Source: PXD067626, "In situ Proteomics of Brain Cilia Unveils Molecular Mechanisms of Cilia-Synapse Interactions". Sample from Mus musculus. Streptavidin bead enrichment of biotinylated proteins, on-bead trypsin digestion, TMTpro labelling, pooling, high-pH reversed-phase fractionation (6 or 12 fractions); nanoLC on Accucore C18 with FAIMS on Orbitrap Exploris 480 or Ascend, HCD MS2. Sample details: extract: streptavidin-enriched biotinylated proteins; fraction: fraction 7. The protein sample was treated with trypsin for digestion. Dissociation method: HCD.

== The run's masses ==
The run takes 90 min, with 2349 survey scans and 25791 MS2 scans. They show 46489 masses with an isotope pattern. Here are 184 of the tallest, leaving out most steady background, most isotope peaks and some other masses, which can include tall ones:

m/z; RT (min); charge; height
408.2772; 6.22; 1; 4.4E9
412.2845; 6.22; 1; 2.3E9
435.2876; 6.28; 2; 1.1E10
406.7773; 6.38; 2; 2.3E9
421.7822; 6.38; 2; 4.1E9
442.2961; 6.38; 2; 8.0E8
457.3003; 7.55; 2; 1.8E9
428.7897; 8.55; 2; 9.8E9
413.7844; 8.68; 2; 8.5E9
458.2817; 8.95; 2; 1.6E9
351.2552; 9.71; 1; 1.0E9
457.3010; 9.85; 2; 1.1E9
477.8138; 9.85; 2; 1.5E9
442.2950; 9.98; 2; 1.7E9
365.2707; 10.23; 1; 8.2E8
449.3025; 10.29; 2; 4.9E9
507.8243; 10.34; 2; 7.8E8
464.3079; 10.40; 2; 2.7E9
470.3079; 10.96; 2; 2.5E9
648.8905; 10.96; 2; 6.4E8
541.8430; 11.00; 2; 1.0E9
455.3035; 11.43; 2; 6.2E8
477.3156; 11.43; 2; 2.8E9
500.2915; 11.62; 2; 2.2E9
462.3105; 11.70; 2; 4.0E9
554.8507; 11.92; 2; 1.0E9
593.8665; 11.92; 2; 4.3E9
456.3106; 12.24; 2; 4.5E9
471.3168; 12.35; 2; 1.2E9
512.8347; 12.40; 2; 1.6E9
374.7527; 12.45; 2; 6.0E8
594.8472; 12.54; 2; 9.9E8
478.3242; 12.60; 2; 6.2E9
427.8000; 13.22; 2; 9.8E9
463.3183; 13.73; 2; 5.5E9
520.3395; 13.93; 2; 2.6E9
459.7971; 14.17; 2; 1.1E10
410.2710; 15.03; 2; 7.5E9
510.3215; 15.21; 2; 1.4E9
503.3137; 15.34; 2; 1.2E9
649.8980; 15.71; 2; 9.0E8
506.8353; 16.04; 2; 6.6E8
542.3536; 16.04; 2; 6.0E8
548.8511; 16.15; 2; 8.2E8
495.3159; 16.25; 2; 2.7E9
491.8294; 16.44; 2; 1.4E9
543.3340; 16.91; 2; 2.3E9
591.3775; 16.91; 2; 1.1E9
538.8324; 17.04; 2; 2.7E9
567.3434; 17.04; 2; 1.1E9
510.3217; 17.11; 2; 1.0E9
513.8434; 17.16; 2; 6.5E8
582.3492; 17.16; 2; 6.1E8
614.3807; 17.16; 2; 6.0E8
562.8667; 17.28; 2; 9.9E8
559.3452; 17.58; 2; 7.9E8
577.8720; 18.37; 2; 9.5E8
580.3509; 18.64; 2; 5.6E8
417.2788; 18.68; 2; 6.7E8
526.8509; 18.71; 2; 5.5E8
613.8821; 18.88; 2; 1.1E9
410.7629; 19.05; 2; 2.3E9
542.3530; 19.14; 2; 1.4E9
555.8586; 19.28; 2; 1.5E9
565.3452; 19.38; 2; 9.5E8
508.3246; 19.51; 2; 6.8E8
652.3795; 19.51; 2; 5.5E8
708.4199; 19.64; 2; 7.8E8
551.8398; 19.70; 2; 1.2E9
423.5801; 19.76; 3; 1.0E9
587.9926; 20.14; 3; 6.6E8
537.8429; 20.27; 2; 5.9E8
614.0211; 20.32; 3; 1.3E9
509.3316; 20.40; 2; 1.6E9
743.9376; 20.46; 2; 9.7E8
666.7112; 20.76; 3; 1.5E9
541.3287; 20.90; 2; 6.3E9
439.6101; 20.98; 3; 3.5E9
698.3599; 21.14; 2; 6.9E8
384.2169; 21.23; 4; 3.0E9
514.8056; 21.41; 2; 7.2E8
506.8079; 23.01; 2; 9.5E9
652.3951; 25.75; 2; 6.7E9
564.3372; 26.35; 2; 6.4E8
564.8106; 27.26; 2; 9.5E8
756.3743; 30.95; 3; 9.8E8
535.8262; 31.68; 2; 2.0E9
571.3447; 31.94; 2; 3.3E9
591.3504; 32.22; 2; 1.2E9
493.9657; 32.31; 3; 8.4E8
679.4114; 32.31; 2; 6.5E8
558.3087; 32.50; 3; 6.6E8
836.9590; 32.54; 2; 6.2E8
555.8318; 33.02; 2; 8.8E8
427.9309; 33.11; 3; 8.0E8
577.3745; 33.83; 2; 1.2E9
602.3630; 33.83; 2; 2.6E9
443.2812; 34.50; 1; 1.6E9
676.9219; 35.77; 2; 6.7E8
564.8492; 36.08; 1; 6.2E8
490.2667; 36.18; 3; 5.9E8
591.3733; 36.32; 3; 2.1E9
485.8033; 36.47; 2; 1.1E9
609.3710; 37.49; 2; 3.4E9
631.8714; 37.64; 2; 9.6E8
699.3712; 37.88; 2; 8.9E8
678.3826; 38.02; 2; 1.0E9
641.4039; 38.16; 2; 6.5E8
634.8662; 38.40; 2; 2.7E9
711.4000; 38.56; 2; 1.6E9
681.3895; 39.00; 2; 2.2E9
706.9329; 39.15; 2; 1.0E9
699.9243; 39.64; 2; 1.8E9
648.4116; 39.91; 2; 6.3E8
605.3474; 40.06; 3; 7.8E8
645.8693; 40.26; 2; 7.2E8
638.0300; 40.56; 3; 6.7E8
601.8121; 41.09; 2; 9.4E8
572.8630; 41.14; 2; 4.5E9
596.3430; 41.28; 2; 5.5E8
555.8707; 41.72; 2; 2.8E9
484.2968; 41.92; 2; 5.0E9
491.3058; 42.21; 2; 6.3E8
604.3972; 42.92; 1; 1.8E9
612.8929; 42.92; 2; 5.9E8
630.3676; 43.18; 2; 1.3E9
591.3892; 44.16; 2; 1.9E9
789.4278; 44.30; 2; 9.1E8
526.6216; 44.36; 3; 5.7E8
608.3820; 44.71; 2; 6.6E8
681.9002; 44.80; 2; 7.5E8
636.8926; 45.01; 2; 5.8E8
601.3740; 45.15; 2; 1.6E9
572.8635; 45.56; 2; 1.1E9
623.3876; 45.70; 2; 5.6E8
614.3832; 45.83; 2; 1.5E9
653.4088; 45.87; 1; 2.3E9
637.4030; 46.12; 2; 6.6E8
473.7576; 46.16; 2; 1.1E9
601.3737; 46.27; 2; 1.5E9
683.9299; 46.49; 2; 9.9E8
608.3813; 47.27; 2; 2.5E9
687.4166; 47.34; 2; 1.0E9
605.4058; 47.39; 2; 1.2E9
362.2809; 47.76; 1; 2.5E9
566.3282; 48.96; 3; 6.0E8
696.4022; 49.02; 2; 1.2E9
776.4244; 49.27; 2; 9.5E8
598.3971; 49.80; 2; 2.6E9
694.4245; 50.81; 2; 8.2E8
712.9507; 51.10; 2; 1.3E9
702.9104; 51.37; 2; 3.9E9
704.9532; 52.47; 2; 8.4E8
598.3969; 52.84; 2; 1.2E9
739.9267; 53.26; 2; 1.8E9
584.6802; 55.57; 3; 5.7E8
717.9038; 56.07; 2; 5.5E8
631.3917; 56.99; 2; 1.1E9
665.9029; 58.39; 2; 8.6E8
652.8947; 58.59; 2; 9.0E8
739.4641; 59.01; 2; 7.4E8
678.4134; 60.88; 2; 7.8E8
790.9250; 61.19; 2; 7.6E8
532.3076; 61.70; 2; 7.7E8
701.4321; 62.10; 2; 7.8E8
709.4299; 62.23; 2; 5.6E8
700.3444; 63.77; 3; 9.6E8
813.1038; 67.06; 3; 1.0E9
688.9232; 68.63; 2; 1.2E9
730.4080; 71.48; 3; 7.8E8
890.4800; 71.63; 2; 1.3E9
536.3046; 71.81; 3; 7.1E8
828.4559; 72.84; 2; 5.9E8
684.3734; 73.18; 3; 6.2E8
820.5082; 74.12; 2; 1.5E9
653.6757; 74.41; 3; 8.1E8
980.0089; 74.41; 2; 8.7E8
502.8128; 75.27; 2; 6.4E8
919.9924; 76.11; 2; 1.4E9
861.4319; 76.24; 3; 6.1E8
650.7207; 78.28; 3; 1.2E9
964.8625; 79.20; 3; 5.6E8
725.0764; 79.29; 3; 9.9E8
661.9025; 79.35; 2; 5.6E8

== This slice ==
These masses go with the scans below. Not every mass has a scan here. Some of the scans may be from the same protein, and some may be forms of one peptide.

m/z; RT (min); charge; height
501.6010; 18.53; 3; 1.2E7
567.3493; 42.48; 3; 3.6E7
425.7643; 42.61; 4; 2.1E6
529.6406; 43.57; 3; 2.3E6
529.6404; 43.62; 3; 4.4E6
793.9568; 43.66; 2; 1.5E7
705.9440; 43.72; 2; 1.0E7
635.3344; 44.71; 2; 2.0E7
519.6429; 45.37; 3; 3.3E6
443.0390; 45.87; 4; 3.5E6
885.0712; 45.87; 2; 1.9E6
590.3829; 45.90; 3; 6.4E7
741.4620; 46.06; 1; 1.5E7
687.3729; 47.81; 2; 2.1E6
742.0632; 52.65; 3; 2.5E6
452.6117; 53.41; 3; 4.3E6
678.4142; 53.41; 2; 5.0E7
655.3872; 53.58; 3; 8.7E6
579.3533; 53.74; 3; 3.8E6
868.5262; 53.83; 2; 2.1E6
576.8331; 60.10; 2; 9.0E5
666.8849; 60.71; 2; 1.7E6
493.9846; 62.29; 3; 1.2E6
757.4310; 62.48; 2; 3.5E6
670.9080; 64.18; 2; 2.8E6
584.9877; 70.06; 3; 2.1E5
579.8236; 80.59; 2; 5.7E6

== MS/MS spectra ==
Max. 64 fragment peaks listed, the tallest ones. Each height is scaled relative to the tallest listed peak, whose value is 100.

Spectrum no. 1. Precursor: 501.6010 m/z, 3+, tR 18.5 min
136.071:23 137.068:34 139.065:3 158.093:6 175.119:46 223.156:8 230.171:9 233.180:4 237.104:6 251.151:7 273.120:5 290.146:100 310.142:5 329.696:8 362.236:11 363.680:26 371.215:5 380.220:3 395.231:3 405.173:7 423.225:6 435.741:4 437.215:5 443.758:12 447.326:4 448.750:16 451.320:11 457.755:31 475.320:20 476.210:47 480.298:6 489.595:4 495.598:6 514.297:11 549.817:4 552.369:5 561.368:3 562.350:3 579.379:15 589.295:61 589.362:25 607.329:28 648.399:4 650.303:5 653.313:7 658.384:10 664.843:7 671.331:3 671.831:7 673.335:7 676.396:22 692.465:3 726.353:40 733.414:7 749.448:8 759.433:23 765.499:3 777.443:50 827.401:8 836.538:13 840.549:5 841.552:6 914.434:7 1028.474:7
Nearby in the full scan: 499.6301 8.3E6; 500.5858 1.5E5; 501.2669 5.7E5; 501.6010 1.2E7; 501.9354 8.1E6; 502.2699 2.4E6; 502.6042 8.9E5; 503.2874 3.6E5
Annotation: 158.093 [y1-NH3] | 175.119 [y1] | 223.156 [int HI-CO] | 251.151 [int HI] | 273.120 [y2-NH3] | 290.146 [y2] | 362.236 [b1] | 363.680 [y6^2+] | 405.173 [y3] | 437.215 [int HIAD] | 447.326 [a2] | 448.750 [b6-H2O^2+] | 457.755 [b6^2+] | 475.320 [b2] | 476.210 [y4] | 495.598 [prec-H2O^3+] | 514.297 [b7^2+] | 549.817 [b8^2+] | 561.368 [a3] | 589.295 [y5] | 589.362 [b3] | 607.329 [b9^2+] | 648.399 [a4] | 658.384 [b4-H2O] | 664.843 [b10^2+] | 676.396 [b4] | 726.353 [y6] | 749.448 [a5] | 759.433 [b5-H2O] | 777.443 [b5] | 827.401 [y7] | 914.434 [y8] | 1028.474 [y9]
Best hit: [+304.2071]-GLNSTHIADDR
Certainty: very high, 99%
Source protein: LETM1 domain-containing protein 1 (Letmd1, Q924L1)

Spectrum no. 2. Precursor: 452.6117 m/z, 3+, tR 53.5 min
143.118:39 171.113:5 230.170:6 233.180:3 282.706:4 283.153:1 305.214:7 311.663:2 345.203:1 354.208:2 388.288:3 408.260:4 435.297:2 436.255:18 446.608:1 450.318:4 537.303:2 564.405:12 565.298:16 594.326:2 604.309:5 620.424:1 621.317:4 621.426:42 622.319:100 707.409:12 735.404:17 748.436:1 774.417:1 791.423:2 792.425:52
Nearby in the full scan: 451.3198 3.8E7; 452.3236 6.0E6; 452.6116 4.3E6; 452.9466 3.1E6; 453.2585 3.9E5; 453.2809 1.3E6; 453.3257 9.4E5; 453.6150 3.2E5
Annotation: 143.118 [int GI-CO] | 171.113 [int GI] | 282.706 [y2^2+] | 305.214 [intact tag] | 408.260 [a1] | 436.255 [b1] | 446.608 [prec-H2O^3+] | 537.303 [a2] | 564.405 [y2] | 565.298 [b2] | 594.326 [a3] | 604.309 [b3-H2O] | 621.426 [y3] | 622.319 [b3] | 707.409 [a4] | 735.404 [b4] | 774.417 [b5-H2O] | 792.425 [b5]
Best hit: [+304.2071]-MEGIGLK[+304.2071]
Certainty: very high, 99%
Source protein: PRA1 family protein 3 (Arl6ip5, Q8R5J9)

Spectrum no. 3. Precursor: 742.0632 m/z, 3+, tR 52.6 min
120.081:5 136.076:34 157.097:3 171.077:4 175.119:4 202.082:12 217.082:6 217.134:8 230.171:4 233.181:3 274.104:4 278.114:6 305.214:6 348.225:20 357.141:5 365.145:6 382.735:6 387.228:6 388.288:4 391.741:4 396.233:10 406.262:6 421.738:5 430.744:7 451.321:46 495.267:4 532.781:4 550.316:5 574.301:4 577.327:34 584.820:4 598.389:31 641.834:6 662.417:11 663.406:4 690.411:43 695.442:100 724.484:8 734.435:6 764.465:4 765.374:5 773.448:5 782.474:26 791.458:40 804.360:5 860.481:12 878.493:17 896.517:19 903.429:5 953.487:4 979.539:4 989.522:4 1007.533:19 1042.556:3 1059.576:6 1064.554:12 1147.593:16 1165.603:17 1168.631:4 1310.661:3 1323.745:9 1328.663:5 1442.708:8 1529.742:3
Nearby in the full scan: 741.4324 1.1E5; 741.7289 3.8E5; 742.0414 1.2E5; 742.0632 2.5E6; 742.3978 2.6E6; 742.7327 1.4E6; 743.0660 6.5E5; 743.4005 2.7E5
Annotation: 120.081 [imm F] | 136.076 [imm Y] | 202.082 [int NS] | 217.082 [int SE] | 274.104 [int SEG] | 278.114 [int YN] | 305.214 [intact tag] | 348.225 [y3^2+] | 365.145 [int YNS] | 382.735 [y4-H2O^2+] | 391.741 [y4^2+] | 406.262 [b1] | 451.321 [y1] | 577.327 [b3] | 598.389 [y2] | 662.417 [a4] | 690.411 [b4] | 695.442 [y3] | 764.465 [y4-H2O] | 773.448 [b5-H2O] | 782.474 [y4] | 791.458 [b5] | 860.481 [b6-H2O] | 878.493 [b6] | 896.517 [y5] | 979.539 [a7] | 989.522 [b7-H2O] | 1007.533 [b7] | 1042.556 [y6-NH3] | 1059.576 [y6] | 1064.554 [b8] | 1147.593 [b9-H2O] | 1165.603 [b9] | 1310.661 [b10-H2O] | 1328.663 [b10] | 1442.708 [b11] | 1529.742 [b12]
Best hit: [+304.2071]-TGNITSEGTYNSPFK[+304.2071]
Certainty: very high, 99%
Source protein: Peroxisomal acyl-coenzyme A oxidase 3 (Acox3, Q9EPL9)

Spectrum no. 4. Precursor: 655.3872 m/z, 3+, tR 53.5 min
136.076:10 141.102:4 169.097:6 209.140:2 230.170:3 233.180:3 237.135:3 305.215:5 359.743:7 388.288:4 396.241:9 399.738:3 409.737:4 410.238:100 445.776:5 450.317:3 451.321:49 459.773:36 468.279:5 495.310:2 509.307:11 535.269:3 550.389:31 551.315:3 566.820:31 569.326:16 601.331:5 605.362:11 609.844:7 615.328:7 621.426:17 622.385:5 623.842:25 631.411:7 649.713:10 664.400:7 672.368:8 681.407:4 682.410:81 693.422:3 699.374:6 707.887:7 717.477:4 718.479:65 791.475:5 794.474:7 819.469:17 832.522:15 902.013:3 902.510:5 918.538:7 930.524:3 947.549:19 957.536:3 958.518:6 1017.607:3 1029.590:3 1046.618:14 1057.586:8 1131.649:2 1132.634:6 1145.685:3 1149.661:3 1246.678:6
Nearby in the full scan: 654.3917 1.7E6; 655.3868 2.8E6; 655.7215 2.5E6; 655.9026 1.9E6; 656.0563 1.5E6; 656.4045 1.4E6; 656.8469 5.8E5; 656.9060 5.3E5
Annotation: 136.076 [imm Y] | 141.102 [int PA-CO] | 169.097 [int PA] | 209.140 [int HV-CO] | 237.135 [int HV] | 305.215 [intact tag] | 359.743 [y4^2+] | 410.238 [b4^2+] | 451.321 [y1] | 459.773 [b5^2+] | 468.279 [b1] | 509.307 [b6^2+] | 550.389 [y2] | 551.315 [b2-H2O] | 566.820 [b7^2+] | 569.326 [b2] | 615.328 [b8-NH3^2+] | 621.426 [y3] | 623.842 [b8^2+] | 649.713 [prec-NH3^3+] | 664.400 [b3-H2O] | 672.368 [b9^2+] | 682.410 [b3] | 699.374 [b10-NH3^2+] | 707.887 [b10^2+] | 718.479 [y4] | 791.475 [a4] | 819.469 [b4] | 832.522 [y5] | 918.538 [b5] | 930.524 [y6-NH3] | 947.549 [y6] | 1017.607 [b6] | 1029.590 [y7-NH3] | 1046.618 [y7] | 1132.634 [b7] | 1145.685 [y8] | 1246.678 [b8]
Best hit: [+304.2071]-YTLHVVDNPAVK[+304.2071]
Certainty: very high, 99%
Source protein: eEF1A lysine and N-terminal methyltransferase (Mettl13, Q91YR5)

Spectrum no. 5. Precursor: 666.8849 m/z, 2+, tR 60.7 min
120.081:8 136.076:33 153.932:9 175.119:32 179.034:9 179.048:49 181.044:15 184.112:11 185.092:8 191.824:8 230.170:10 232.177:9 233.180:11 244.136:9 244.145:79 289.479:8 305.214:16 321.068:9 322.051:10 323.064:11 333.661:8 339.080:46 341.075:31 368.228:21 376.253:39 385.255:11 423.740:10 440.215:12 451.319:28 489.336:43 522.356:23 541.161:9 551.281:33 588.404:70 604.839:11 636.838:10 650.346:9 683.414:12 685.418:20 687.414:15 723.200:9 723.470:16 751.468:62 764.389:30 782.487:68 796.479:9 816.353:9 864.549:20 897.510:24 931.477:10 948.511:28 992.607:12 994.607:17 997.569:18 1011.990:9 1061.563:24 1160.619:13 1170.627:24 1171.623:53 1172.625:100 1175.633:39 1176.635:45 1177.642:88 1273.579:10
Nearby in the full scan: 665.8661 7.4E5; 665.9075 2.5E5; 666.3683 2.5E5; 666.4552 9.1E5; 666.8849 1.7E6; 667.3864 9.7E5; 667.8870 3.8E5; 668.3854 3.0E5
Annotation: 175.119 [y1] | 305.214 [intact tag] | 368.228 [y3-NH3] | 385.255 [y3] | 551.281 [b2] | 650.346 [b3] | 683.414 [y6] | 764.389 [b4] | 782.487 [y7] | 897.510 [y8] | 931.477 [b6-NH3] | 948.511 [b6]
Best hit: [+304.2071]-MDVNLAPLR
Certainty: very high, 98%
Source protein: PRA1 family protein 3 (Arl6ip5, Q8R5J9)

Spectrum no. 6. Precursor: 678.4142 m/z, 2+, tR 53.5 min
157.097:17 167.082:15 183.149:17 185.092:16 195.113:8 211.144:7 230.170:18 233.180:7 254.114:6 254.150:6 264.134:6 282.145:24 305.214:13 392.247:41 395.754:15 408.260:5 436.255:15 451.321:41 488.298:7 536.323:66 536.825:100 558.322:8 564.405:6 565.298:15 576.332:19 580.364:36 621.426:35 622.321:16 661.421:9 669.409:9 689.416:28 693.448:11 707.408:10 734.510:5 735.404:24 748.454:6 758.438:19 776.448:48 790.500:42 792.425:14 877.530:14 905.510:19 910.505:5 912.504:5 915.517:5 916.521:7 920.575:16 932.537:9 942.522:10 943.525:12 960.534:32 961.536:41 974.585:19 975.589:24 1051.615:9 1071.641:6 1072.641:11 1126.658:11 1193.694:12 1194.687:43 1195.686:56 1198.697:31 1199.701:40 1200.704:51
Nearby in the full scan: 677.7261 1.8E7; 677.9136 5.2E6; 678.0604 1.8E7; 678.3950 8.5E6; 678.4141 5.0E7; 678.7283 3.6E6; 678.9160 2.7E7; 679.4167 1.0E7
Same neutral mass as scan 2, at another charge and at about the same time. Recurring here: that scan's b1, b2, b3, b4, b5, y2 and y3.
Annotation: 305.214 [intact tag] | 408.260 [a1] | 436.255 [b1] | 451.321 [y1] | 564.405 [y2] | 565.298 [b2] | 621.426 [y3] | 622.321 [b3] | 669.409 [prec-H2O^2+] | 707.408 [a4] | 734.510 [y4] | 735.404 [b4] | 792.425 [b5] | 905.510 [b6] | 920.575 [y6]
Best hit: [+304.2071]-MEGIGLK[+304.2071]
Certainty: very high, 99%
Source protein: PRA1 family protein 3 (Arl6ip5, Q8R5J9)
Likely also present: [+304.2071]-SPSLSPSPPSPIEK[+304.2071] [z=3] - 576.332 [b3] | 580.364 [y2] | 689.416 [b4] | 693.448 [y3] | 776.448 [b5] | 790.500 [y4] | 877.530 [y5] | 960.534 [b7] | 974.585 [y6] | 1071.641 [y7]

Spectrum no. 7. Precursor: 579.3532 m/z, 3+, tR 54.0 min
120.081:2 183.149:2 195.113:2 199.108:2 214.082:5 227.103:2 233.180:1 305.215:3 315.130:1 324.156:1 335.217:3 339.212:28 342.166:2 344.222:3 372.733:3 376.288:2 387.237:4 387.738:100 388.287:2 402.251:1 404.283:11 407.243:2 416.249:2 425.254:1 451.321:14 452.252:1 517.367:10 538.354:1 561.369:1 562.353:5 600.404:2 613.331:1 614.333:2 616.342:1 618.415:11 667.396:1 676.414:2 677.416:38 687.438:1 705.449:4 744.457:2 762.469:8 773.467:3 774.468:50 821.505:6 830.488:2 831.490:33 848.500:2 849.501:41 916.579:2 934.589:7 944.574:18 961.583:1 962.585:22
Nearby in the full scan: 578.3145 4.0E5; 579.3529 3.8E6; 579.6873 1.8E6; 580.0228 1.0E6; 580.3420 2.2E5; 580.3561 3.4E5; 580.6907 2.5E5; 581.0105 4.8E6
Annotation: 195.113 [int PP] | 199.108 [int PE-CO] | 227.103 [int PE] | 305.215 [intact tag] | 324.156 [int PPE] | 339.212 [y3^2+] | 376.288 [a1] | 387.738 [y4^2+] | 404.283 [b1] | 451.321 [y1] | 517.367 [b2] | 562.353 [y2-H2O] | 600.404 [b3-H2O] | 618.415 [b3] | 677.416 [y3] | 687.438 [b4-H2O] | 705.449 [b4] | 744.457 [b5-H2O] | 762.469 [b5] | 774.468 [y4] | 821.505 [a6] | 831.490 [b6-H2O] | 849.501 [b6] | 934.589 [a7] | 944.574 [b7-H2O] | 962.585 [b7]
Best hit: [+304.2071]-VLTSGSLPPEK[+304.2071]
Certainty: very high, 99%
Source protein: Cleavage stimulation factor subunit 3 (Cstf3, Q99LI7)

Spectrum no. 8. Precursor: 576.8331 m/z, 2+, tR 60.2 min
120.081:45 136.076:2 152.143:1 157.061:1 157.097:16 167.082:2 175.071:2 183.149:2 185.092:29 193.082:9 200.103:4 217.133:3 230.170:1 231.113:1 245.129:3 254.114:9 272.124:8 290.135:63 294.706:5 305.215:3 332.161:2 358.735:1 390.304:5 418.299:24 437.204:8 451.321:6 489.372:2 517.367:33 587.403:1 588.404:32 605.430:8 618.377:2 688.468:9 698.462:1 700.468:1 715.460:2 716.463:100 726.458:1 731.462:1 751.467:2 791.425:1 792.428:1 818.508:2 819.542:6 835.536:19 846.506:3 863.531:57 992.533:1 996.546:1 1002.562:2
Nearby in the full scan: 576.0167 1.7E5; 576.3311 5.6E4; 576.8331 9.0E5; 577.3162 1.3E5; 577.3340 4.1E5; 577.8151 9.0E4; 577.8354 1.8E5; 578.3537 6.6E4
Annotation: 120.081 [imm F] | 157.097 [int PS-CO] | 167.082 [int PS-H2O] | 175.071 [y2-H2O] | 185.092 [int PS] | 193.082 [y2] | 200.103 [int AQ] | 217.133 [int FP-CO] | 245.129 [int FP] | 272.124 [y3-H2O] | 290.135 [y3] | 305.215 [intact tag] | 332.161 [int FPS] | 390.304 [a1] | 418.299 [b1] | 437.204 [y4] | 489.372 [a2] | 517.367 [b2] | 588.404 [b3] | 688.468 [a4] | 716.463 [b4] | 835.536 [a5] | 846.506 [b5-NH3] | 863.531 [b5]
Best hit: [+304.2071]-LVAQFPSS
Certainty: very high, 99%
Source protein: Cleavage stimulation factor subunit 3 (Cstf3, Q99LI7)

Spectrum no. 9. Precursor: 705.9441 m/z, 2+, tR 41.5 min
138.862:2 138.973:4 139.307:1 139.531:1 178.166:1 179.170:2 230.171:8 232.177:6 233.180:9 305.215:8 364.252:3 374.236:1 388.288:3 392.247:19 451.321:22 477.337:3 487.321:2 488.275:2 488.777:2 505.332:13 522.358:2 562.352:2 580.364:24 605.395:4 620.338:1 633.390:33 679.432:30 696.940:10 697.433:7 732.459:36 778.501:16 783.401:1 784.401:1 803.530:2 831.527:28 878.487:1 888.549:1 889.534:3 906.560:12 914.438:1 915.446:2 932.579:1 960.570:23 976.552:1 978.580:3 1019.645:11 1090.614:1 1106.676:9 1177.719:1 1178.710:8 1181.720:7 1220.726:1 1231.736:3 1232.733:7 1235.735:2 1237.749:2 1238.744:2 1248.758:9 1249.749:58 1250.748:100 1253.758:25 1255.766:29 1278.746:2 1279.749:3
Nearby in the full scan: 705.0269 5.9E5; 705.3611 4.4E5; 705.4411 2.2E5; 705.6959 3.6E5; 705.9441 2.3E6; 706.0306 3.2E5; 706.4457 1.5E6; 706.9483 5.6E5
Annotation: 305.215 [intact tag] | 364.252 [a1] | 392.247 [b1] | 451.321 [y1] | 477.337 [a2] | 487.321 [b2-H2O] | 505.332 [b2] | 605.395 [a3] | 633.390 [b3] | 679.432 [y3] | 696.940 [prec-H2O^2+] | 697.433 [prec-NH3^2+] | 732.459 [b4] | 778.501 [y4] | 888.549 [y5-H2O] | 889.534 [y5-NH3] | 906.560 [y5] | 932.579 [a6] | 960.570 [b6] | 1019.645 [y6]
Best hit: [+304.2071]-SLQVLDK[+304.2071]
Certainty: moderate, 70%
Source protein: NAD(P)H oxidase (H2O2-forming) (Duox2, A0A494BAW1), if the peptide is right

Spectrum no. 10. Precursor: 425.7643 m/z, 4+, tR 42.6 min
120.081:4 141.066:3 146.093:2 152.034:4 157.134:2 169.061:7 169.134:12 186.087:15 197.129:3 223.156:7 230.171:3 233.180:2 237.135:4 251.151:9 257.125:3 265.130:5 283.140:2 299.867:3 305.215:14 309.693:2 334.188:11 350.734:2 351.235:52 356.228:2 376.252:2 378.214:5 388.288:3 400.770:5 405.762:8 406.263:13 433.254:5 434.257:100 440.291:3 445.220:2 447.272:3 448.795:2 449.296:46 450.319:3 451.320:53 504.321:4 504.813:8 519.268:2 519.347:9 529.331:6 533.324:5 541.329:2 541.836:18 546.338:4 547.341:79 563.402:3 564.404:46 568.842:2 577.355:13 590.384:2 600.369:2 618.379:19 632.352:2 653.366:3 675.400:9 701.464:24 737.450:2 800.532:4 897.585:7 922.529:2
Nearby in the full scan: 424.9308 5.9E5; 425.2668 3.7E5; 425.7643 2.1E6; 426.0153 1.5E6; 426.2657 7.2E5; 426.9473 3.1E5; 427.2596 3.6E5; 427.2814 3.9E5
Annotation: 169.134 [int PV-CO] | 186.087 [int GQ] | 197.129 [int PV] | 223.156 [int HL-CO] | 237.135 [int VH] | 251.151 [int HL] | 257.125 [int AGQ] | 283.140 [int GQP] | 299.867 [y5^3+] | 305.215 [intact tag] | 334.188 [int PVH] | 351.235 [y3^2+] | 400.770 [y4^2+] | 406.263 [a1] | 434.257 [b1] | 447.272 [int PVHL] | 449.296 [y5^2+] | 451.320 [y1] | 504.813 [y6-NH3^2+] | 519.347 [a2] | 529.331 [b2-H2O] | 533.324 [y7-NH3^2+] | 541.836 [y7^2+] | 547.341 [b2] | 564.404 [y2] | 568.842 [y8-NH3^2+] | 577.355 [y8^2+] | 590.384 [a3] | 600.369 [b3-H2O] | 618.379 [b3] | 675.400 [b4] | 701.464 [y3] | 800.532 [y4] | 897.585 [y5]
Best hit: [+304.2071]-ELAGQPVHLK[+304.2071]
Certainty: very high, 99%
Source protein: Calpain-1 catalytic subunit (Capn1, O35350)

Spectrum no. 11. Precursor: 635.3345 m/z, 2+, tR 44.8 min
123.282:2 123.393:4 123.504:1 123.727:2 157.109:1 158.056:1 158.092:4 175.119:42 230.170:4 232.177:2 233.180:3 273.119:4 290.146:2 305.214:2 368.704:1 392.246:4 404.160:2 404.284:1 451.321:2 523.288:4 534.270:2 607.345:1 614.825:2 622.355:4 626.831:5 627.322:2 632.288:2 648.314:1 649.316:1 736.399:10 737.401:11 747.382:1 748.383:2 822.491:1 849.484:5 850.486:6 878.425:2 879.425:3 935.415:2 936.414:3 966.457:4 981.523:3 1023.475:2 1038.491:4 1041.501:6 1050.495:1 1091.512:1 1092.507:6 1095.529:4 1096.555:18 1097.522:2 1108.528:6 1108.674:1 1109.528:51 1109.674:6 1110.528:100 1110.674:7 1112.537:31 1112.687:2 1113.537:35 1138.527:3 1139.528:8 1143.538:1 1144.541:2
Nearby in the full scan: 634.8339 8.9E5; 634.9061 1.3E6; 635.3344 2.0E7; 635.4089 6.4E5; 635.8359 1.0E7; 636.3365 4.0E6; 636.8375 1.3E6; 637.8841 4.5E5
Annotation: 157.109 [y1-H2O] | 158.092 [y1-NH3] | 175.119 [y1] | 273.119 [y2-NH3] | 290.146 [y2] | 305.214 [intact tag] | 392.246 [b1] | 404.160 [y3-NH3] | 523.288 [b2] | 534.270 [y4] | 622.355 [b3] | 648.314 [y5] | 736.399 [b4] | 747.382 [y6] | 849.484 [b5] | 878.425 [y7]
Best hit: [+304.2071]-SMVNLMDR
Certainty: very high, 99%
Source protein: Calpain-1 catalytic subunit (Capn1, O35350)

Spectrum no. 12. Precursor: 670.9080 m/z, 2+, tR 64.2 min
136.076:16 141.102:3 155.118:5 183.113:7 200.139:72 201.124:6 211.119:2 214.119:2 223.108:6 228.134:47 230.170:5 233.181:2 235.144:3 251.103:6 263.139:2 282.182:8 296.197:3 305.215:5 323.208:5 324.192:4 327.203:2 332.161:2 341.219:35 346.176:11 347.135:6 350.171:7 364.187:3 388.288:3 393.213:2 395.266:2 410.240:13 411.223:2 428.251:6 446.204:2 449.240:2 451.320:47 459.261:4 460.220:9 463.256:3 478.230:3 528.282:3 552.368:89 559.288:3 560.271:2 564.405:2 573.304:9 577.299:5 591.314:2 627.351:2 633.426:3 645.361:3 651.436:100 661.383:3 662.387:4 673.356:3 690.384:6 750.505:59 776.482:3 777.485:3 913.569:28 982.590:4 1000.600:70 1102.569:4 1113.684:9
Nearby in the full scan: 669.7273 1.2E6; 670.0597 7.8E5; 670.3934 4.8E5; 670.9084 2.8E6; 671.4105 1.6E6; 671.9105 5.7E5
Annotation: 136.076 [imm Y] | 183.113 [int IS-H2O] | 200.139 [a2] | 201.124 [int IS] | 223.108 [int SY-CO] | 228.134 [b2] | 235.144 [int YV-CO] | 251.103 [int SY] | 263.139 [int YV] | 305.215 [intact tag] | 323.208 [b3-H2O] | 324.192 [b3-NH3] | 332.161 [int SYV-H2O] | 341.219 [b3] | 346.176 [int ISY-H2O] | 350.171 [int SYV] | 364.187 [int ISY] | 410.240 [b4-H2O] | 411.223 [b4-NH3] | 428.251 [b4] | 449.240 [int SYVV] | 451.320 [y1] | 463.256 [int ISYV] | 552.368 [y2] | 573.304 [b5-H2O] | 591.314 [b5] | 633.426 [y3-H2O] | 651.436 [y3] | 662.387 [a6] | 673.356 [b6-NH3] | 690.384 [b6] | 750.505 [y4] | 913.569 [y5] | 982.590 [y6-H2O] | 1000.600 [y6] | 1113.684 [y7]
Best hit: NLISYVVTK[+304.2071]
Certainty: very high, 99%
Source protein: LETM1 domain-containing protein 1 (Letmd1, Q924L1)

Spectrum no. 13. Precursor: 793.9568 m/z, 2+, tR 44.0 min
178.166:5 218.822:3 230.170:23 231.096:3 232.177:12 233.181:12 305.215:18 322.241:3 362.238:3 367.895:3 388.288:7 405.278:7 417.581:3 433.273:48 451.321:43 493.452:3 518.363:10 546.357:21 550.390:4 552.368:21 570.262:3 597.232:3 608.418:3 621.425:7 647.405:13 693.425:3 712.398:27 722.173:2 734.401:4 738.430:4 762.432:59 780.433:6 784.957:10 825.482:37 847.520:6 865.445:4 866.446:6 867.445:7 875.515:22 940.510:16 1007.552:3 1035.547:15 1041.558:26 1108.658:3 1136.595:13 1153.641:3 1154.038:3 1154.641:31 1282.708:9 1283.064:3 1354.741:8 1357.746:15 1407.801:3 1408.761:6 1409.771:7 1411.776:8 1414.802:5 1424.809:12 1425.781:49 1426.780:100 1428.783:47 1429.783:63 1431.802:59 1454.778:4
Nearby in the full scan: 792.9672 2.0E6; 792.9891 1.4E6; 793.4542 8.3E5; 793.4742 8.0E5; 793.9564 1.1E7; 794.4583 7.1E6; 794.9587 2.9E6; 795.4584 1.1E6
Annotation: 305.215 [intact tag] | 405.278 [a1] | 433.273 [b1] | 451.321 [y1] | 518.363 [a2] | 546.357 [b2] | 552.368 [y2] | 647.405 [b3] | 712.398 [y3] | 762.432 [b4] | 784.957 [prec-H2O^2+] | 825.482 [y4] | 847.520 [a5] | 875.515 [b5] | 940.510 [y5] | 1007.552 [a6] | 1035.547 [b6] | 1041.558 [y6] | 1136.595 [b7] | 1154.641 [y7]
Best hit: [+304.2071]-QLTDLC[+57.0215]TK[+304.2071]
Certainty: very high, 99%
Source protein: LETM1 domain-containing protein 1 (Letmd1, Q924L1)

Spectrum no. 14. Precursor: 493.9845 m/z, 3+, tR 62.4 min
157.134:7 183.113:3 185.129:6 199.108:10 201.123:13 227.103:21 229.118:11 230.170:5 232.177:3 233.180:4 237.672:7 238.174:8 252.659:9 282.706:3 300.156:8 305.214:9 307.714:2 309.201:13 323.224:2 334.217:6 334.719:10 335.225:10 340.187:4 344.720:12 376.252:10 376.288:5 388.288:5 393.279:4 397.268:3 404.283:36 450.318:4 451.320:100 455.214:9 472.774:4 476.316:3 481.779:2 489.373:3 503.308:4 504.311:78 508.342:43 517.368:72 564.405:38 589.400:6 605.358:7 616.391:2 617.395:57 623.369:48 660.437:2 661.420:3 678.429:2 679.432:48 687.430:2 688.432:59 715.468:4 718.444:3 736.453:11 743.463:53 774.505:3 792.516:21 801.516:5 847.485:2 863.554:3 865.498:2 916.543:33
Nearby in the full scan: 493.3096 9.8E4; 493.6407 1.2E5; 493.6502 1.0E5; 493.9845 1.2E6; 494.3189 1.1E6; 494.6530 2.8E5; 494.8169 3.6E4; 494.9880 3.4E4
Annotation: 157.134 [int IA-CO] | 185.129 [int IA] | 201.123 [int LD-CO] | 229.118 [int LD] | 282.706 [y2^2+] | 300.156 [int ALD] | 305.214 [intact tag] | 376.252 [b1] | 451.320 [y1] | 476.316 [a2] | 504.311 [b2] | 564.405 [y2] | 589.400 [a3] | 617.395 [b3] | 660.437 [a4] | 661.420 [y3-H2O] | 679.432 [y3] | 688.432 [b4] | 774.505 [y4-H2O] | 792.516 [y4] | 801.516 [b5] | 863.554 [y5] | 916.543 [b6]
Best hit: [+304.2071]-AQIALDIK[+304.2071]
Certainty: very high, 99%
Source protein: Exosome RNA helicase MTR4 (Mtrex, Q9CZU3)

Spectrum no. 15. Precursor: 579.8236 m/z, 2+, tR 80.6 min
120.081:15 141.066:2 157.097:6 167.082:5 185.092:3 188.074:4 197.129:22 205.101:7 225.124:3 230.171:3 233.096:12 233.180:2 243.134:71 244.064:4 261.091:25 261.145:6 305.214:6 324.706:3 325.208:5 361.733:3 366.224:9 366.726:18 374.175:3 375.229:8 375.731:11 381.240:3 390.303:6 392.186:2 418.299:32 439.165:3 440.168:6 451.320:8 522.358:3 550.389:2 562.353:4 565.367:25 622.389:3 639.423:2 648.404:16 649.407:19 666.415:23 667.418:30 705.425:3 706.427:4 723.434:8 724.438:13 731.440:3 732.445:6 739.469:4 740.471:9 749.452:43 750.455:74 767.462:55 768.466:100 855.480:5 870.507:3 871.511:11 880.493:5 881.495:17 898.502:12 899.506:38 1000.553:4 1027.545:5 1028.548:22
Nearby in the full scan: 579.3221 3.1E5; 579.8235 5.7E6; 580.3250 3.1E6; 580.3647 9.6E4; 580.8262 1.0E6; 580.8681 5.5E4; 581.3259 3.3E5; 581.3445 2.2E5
Annotation: 120.081 [imm F] | 243.134 [y2-H2O] | 261.145 [y2] | 305.214 [intact tag] | 374.175 [y3-H2O] | 390.303 [a1] | 392.186 [y3] | 418.299 [b1] | 565.367 [b2] | 648.404 [b3-H2O] | 666.415 [b3] | 739.469 [a4] | 749.452 [b4-H2O] | 767.462 [b4] | 870.507 [a5] | 880.493 [b5-H2O] | 898.502 [b5] | 1027.545 [b6]
Best hit: [+304.2071]-LFTTMEL
Certainty: very high, 99%
Source protein: 26S proteasome non-ATPase regulatory subunit 12 (Psmd12, Q9D8W5)

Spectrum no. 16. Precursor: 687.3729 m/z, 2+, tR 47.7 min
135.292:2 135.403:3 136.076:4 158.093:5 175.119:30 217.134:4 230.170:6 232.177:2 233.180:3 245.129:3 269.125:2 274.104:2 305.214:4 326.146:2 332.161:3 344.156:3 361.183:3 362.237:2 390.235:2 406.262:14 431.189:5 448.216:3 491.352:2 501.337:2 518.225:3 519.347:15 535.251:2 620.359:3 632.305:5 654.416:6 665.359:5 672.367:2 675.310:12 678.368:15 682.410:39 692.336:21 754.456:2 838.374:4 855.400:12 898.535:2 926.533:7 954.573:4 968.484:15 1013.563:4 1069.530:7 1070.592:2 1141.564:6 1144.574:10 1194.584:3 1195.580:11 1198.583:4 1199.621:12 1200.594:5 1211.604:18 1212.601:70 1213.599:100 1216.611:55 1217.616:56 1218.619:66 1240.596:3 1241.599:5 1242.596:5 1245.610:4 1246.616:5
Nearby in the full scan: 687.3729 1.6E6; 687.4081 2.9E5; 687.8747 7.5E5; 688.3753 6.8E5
Annotation: 136.076 [imm Y] | 158.093 [y1-NH3] | 175.119 [y1] | 274.104 [int SGE] | 305.214 [intact tag] | 332.161 [int PFS] | 344.156 [y3-NH3] | 361.183 [y3] | 406.262 [b1] | 431.189 [y4-NH3] | 448.216 [y4] | 491.352 [a2] | 501.337 [b2-H2O] | 518.225 [int PFSGE] | 519.347 [b2] | 654.416 [a3] | 675.310 [y6-NH3] | 678.368 [prec-H2O^2+] | 682.410 [b3] | 692.336 [y6] | 838.374 [y7-NH3] | 855.400 [y7] | 898.535 [a5] | 926.533 [b5] | 968.484 [y8] | 1013.563 [b6] | 1070.592 [b7] | 1199.621 [b8]
Best hit: [+304.2071]-TLYPFSGER
Certainty: very high, 99%
Source protein: Growth arrest-specific protein 7 (Gas7, F6QB26)

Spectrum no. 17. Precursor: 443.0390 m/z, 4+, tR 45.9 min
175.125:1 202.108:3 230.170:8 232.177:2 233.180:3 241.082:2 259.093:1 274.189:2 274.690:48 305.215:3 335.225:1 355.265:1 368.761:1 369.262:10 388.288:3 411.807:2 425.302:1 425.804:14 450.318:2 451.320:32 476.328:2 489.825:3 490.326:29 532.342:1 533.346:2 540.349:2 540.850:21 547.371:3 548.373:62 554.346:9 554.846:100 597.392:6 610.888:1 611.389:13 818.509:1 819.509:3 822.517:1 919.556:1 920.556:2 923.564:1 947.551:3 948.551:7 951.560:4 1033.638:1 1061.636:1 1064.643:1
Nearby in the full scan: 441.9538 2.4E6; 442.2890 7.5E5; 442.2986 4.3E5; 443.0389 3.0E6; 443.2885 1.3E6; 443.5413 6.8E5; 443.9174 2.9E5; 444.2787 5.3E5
Annotation: 241.082 [int EE-H2O] | 259.093 [int EE] | 274.690 [y2^2+] | 305.215 [intact tag] | 369.262 [b1^2+] | 425.804 [b2^2+] | 451.320 [y1] | 490.326 [b3^2+] | 548.373 [y2] | 554.846 [b4^2+] | 611.389 [b5^2+]
Best hit: [+304.2071]-K[+304.2071]LEEIPK[+304.2071]
Certainty: very high, 99%
Source protein: 26S proteasome non-ATPase regulatory subunit 12 (Psmd12, Q9D8W5)

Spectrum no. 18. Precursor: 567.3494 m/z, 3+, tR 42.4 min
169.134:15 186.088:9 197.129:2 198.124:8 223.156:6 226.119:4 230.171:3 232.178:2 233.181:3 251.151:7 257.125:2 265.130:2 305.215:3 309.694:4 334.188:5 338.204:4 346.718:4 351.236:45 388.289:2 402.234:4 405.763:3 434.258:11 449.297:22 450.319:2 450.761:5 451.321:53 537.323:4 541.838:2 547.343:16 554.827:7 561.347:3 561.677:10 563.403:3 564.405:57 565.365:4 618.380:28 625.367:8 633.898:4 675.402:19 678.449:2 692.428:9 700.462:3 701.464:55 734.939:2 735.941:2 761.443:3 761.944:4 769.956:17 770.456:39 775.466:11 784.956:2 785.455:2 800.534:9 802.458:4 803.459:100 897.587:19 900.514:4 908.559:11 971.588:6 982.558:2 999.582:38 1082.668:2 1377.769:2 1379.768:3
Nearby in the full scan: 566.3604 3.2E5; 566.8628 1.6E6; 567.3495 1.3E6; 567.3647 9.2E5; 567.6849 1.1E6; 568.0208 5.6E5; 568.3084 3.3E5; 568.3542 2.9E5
Same neutral mass as scan 10, at another charge and at about the same time. Shared peaks include that scan's y1, y2, y3, y3^2+, y4, y5, y5^2+ and y7^2+.
Annotation: 169.134 [int PV-CO] | 186.088 [int GQ] | 197.129 [int PV] | 198.124 [int QP-CO] | 223.156 [int HL-CO] | 226.119 [int QP] | 251.151 [int HL] | 257.125 [int AGQ] | 305.215 [intact tag] | 334.188 [int PVH] | 351.236 [y3^2+] | 434.258 [b1] | 449.297 [y5^2+] | 451.321 [y1] | 541.838 [y7^2+] | 547.343 [b2] | 561.347 [prec-H2O^3+] | 561.677 [prec-NH3^3+] | 564.405 [y2] | 618.380 [b3] | 625.367 [b9^2+] | 633.898 [y9^2+] | 675.402 [b4] | 701.464 [y3] | 775.466 [a5] | 785.455 [b5-H2O] | 800.534 [y4] | 803.459 [b5] | 897.587 [y5] | 900.514 [b6] | 971.588 [a7] | 982.558 [b7-NH3] | 999.582 [b7] | 1082.668 [y7]
Best hit: [+304.2071]-ELAGQPVHLK[+304.2071]
Certainty: very high, 99%
Source protein: Calpain-1 catalytic subunit (Capn1, O35350)

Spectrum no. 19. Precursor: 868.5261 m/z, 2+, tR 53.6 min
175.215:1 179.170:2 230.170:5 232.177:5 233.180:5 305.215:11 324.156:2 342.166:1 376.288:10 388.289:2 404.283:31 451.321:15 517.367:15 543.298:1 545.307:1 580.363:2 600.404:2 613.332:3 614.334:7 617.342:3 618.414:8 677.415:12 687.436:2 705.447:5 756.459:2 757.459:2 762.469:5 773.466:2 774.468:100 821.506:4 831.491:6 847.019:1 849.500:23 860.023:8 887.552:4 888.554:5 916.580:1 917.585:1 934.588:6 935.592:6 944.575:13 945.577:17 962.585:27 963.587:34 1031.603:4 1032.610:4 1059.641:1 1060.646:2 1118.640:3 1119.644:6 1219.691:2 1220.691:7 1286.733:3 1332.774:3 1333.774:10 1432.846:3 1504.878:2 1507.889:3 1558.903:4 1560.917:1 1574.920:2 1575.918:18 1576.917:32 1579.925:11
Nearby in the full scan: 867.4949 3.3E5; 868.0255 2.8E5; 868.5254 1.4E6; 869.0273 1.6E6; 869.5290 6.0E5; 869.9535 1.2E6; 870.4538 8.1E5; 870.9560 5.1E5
The same neutral mass as scan 7, at another charge and at about the same time. The peaks in common include that scan's b3, b4, b5, b6, b7, y1, y3 and y4.
Annotation: 305.215 [intact tag] | 324.156 [int PPE] | 376.288 [a1] | 404.283 [b1] | 451.321 [y1] | 517.367 [b2] | 580.363 [y2] | 600.404 [b3-H2O] | 618.414 [b3] | 677.415 [y3] | 687.436 [b4-H2O] | 705.447 [b4] | 756.459 [y4-H2O] | 762.469 [b5] | 774.468 [y4] | 821.506 [a6] | 831.491 [b6-H2O] | 849.500 [b6] | 887.552 [y5] | 934.588 [a7] | 935.592 [a7 isotope] | 944.575 [b7-H2O] | 962.585 [b7] | 1031.603 [y7] | 1032.610 [y7 isotope] | 1059.641 [b8] | 1118.640 [y8] | 1219.691 [y9] | 1332.774 [y10]
Best hit: [+304.2071]-VLTSGSLPPEK[+304.2071]
Certainty: very high, 99%
Source protein: Cleavage stimulation factor subunit 3 (Cstf3, Q99LI7)

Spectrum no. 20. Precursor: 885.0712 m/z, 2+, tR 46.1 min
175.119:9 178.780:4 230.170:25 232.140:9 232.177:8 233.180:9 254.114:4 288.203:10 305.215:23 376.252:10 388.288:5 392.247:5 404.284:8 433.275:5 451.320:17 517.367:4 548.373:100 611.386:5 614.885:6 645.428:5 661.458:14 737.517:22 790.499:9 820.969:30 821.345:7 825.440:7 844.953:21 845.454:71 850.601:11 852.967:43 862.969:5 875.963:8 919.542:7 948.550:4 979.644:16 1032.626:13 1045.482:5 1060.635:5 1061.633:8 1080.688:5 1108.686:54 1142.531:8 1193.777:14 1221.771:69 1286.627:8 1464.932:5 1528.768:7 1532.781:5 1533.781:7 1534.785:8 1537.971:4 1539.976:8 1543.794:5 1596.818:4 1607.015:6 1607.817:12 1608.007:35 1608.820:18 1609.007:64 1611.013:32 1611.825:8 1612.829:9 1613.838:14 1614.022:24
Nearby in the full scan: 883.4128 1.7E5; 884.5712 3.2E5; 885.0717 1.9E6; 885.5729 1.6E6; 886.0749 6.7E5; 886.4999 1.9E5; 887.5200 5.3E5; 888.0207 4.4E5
Same neutral mass as scan 17, in a different charge state and at about the same time. Shared peaks include that scan's b5^2+, y1 and y2.
Annotation: 305.215 [intact tag] | 451.320 [y1] | 548.373 [y2] | 611.386 [b5^2+] | 661.458 [y3] | 737.517 [b1] | 790.499 [y4] | 850.601 [b2] | 919.542 [y5] | 979.644 [b3] | 1032.626 [y6] | 1080.688 [a4] | 1108.686 [b4] | 1193.777 [a5] | 1221.771 [b5]
Best hit: [+304.2071]-K[+304.2071]LEEIPK[+304.2071]
Certainty: very high, 99%
Source protein: 26S proteasome non-ATPase regulatory subunit 12 (Psmd12, Q9D8W5)

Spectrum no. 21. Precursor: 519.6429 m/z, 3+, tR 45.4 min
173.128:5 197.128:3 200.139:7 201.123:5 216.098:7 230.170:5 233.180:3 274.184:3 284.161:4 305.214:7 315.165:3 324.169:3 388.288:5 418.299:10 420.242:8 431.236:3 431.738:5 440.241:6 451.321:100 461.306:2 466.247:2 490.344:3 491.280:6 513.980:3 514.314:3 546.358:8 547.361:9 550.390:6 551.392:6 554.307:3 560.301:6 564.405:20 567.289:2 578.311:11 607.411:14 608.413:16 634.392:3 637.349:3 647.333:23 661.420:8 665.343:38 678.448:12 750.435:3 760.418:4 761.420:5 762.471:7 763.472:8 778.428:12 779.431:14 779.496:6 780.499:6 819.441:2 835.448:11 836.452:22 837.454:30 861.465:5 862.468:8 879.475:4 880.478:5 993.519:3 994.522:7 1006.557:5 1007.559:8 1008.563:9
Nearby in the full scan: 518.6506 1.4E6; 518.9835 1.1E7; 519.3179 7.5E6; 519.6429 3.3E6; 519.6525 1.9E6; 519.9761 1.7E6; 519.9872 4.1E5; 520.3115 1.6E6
Annotation: 173.128 [int SL-CO] | 201.123 [int SL] | 216.098 [int TN] | 305.214 [intact tag] | 420.242 [b1] | 451.321 [y1] | 491.280 [b2] | 560.301 [b3-H2O] | 564.405 [y2] | 578.311 [b3] | 637.349 [a4] | 647.333 [b4-H2O] | 661.420 [y3-NH3] | 665.343 [b4] | 678.448 [y3] | 750.435 [a5] | 760.418 [b5-H2O] | 762.471 [y4-NH3] | 778.428 [b5] | 779.496 [y4] | 861.465 [b6-H2O] | 879.475 [b6] | 993.519 [b7]
Best hit: [+304.2071]-DASSLTNLK[+304.2071]
Certainty: very high, 99%
Source protein: Phospholipid phosphatase-related protein type 4 (Plppr4, Q7TME0)

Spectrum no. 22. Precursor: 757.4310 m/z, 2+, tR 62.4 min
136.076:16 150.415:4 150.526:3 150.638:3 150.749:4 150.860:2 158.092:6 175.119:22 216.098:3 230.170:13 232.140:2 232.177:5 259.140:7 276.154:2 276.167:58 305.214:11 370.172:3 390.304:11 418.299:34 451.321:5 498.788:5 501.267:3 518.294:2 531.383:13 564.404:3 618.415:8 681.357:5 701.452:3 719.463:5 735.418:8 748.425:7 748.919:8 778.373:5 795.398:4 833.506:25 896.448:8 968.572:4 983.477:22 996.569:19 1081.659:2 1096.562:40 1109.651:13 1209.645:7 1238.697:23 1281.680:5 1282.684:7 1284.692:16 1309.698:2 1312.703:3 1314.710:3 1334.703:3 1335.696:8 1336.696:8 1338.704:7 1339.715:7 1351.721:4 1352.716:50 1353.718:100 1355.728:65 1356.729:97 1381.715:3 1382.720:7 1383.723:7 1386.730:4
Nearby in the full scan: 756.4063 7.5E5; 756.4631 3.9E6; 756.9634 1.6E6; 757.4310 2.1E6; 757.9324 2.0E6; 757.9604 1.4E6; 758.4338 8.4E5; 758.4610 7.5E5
Annotation: 136.076 [imm Y] | 158.092 [y1-NH3] | 175.119 [y1] | 216.098 [int TN] | 259.140 [y2-NH3] | 276.167 [y2] | 305.214 [intact tag] | 390.304 [a1] | 418.299 [b1] | 501.267 [y4-NH3] | 518.294 [y4] | 531.383 [b2] | 618.415 [b3] | 681.357 [y5] | 701.452 [b4-H2O] | 719.463 [b4] | 748.425 [prec-H2O^2+] | 748.919 [prec-NH3^2+] | 778.373 [y6-NH3] | 795.398 [y6] | 833.506 [b5] | 896.448 [y7] | 968.572 [a6] | 983.477 [y8] | 996.569 [b6] | 1081.659 [a7] | 1096.562 [y9] | 1109.651 [b7] | 1238.697 [b8]
Best hit: [+304.2071]-LLSTNYLETR
Certainty: very high, 99%
Source protein: LETM1 domain-containing protein 1 (Letmd1, Q924L1)

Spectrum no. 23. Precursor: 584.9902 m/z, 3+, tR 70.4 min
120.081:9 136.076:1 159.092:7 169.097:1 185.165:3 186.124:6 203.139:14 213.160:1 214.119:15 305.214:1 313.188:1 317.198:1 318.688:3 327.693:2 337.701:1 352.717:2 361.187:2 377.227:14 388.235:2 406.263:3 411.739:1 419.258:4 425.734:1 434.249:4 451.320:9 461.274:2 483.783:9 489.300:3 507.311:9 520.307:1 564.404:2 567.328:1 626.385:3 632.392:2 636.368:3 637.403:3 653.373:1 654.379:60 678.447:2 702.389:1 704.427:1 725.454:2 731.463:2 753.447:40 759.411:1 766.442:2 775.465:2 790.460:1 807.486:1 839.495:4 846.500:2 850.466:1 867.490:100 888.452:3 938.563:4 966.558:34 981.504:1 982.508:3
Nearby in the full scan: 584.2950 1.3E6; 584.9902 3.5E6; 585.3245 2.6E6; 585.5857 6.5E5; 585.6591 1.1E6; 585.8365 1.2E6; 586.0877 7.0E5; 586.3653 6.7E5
Annotation: 159.092 [imm W] | 305.214 [intact tag] | 419.258 [b1] | 451.320 [y1] | 637.403 [y2] | 702.389 [b3] | 759.411 [b4] | 766.442 [y3] | 888.452 [b5]
Best hit: [+304.2071]-NPWGEVEWK[+304.2071]
Certainty: high, 90%
Source protein: Calpain-1 catalytic subunit (Capn1, O35350)

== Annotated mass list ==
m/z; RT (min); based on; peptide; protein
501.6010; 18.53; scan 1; [+304.2071]-GLNSTHIADDR; Letmd1
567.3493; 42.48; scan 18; [+304.2071]-ELAGQPVHLK[+304.2071]; Capn1
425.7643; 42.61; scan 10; [+304.2071]-ELAGQPVHLK[+304.2071]; Capn1
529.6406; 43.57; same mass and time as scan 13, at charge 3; [+304.2071]-QLTDLC[+57.0215]TK[+304.2071]; Letmd1
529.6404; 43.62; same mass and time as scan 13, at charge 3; [+304.2071]-QLTDLC[+57.0215]TK[+304.2071]; Letmd1
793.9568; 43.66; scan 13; [+304.2071]-QLTDLC[+57.0215]TK[+304.2071]; Letmd1
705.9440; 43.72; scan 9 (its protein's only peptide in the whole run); [+304.2071]-SLQVLDK[+304.2071] (uncertain); Duox2, if the peptide is right (rests on one peptide)
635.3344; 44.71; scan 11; [+304.2071]-SMVNLMDR; Capn1
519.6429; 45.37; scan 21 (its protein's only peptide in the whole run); [+304.2071]-DASSLTNLK[+304.2071]; Plppr4 (rests on one peptide)
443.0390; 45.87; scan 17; [+304.2071]-K[+304.2071]LEEIPK[+304.2071]; Psmd12
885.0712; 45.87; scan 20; [+304.2071]-K[+304.2071]LEEIPK[+304.2071]; Psmd12
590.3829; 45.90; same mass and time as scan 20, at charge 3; [+304.2071]-K[+304.2071]LEEIPK[+304.2071]; Psmd12
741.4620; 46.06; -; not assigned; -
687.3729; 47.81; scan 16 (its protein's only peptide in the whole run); [+304.2071]-TLYPFSGER; Gas7 (rests on one peptide)
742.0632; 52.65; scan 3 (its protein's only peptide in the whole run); [+304.2071]-TGNITSEGTYNSPFK[+304.2071]; Acox3 (rests on one peptide)
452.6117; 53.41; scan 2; [+304.2071]-MEGIGLK[+304.2071]; Arl6ip5
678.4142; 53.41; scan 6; [+304.2071]-MEGIGLK[+304.2071]; Arl6ip5
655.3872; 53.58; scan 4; [+304.2071]-YTLHVVDNPAVK[+304.2071]; Mettl13
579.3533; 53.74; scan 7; [+304.2071]-VLTSGSLPPEK[+304.2071]; Cstf3
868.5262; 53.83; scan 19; [+304.2071]-VLTSGSLPPEK[+304.2071]; Cstf3
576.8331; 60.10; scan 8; [+304.2071]-LVAQFPSS; Cstf3
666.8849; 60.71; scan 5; [+304.2071]-MDVNLAPLR; Arl6ip5
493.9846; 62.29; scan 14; [+304.2071]-AQIALDIK[+304.2071]; Mtrex
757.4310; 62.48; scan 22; [+304.2071]-LLSTNYLETR; Letmd1
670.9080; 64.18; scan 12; NLISYVVTK[+304.2071]; Letmd1
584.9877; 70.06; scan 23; [+304.2071]-NPWGEVEWK[+304.2071]; Capn1
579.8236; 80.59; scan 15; [+304.2071]-LFTTMEL; Psmd12

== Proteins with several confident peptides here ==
- Scans 1, 12, 13 and 22: 4 peptides of LETM1 domain-containing protein 1 (Letmd1, Q924L1). These scans cover residues 55-63, 213-220, 311-321 and 350-359 of its 360 residues.
- Scans 2, 5 and 6: 2 peptides of PRA1 family protein 3 (Arl6ip5, Q8R5J9). These scans cover residues 1-9 and 152-158 of its 188 residues.
- Scans 7, 8 and 19: 2 peptides of Cleavage stimulation factor subunit 3 (Cstf3, Q99LI7). These scans cover residues 57-64 and 470-480 of its 717 residues.
- Scans 10, 11, 18 and 23: 3 peptides of Calpain-1 catalytic subunit (Capn1, O35350). These scans cover residues 296-304, 451-460 and 591-598 of its 713 residues.
- Scans 15, 17 and 20: 2 peptides of 26S proteasome non-ATPase regulatory subunit 12 (Psmd12, Q9D8W5). These scans cover residues 295-301 and 308-314 of its 456 residues.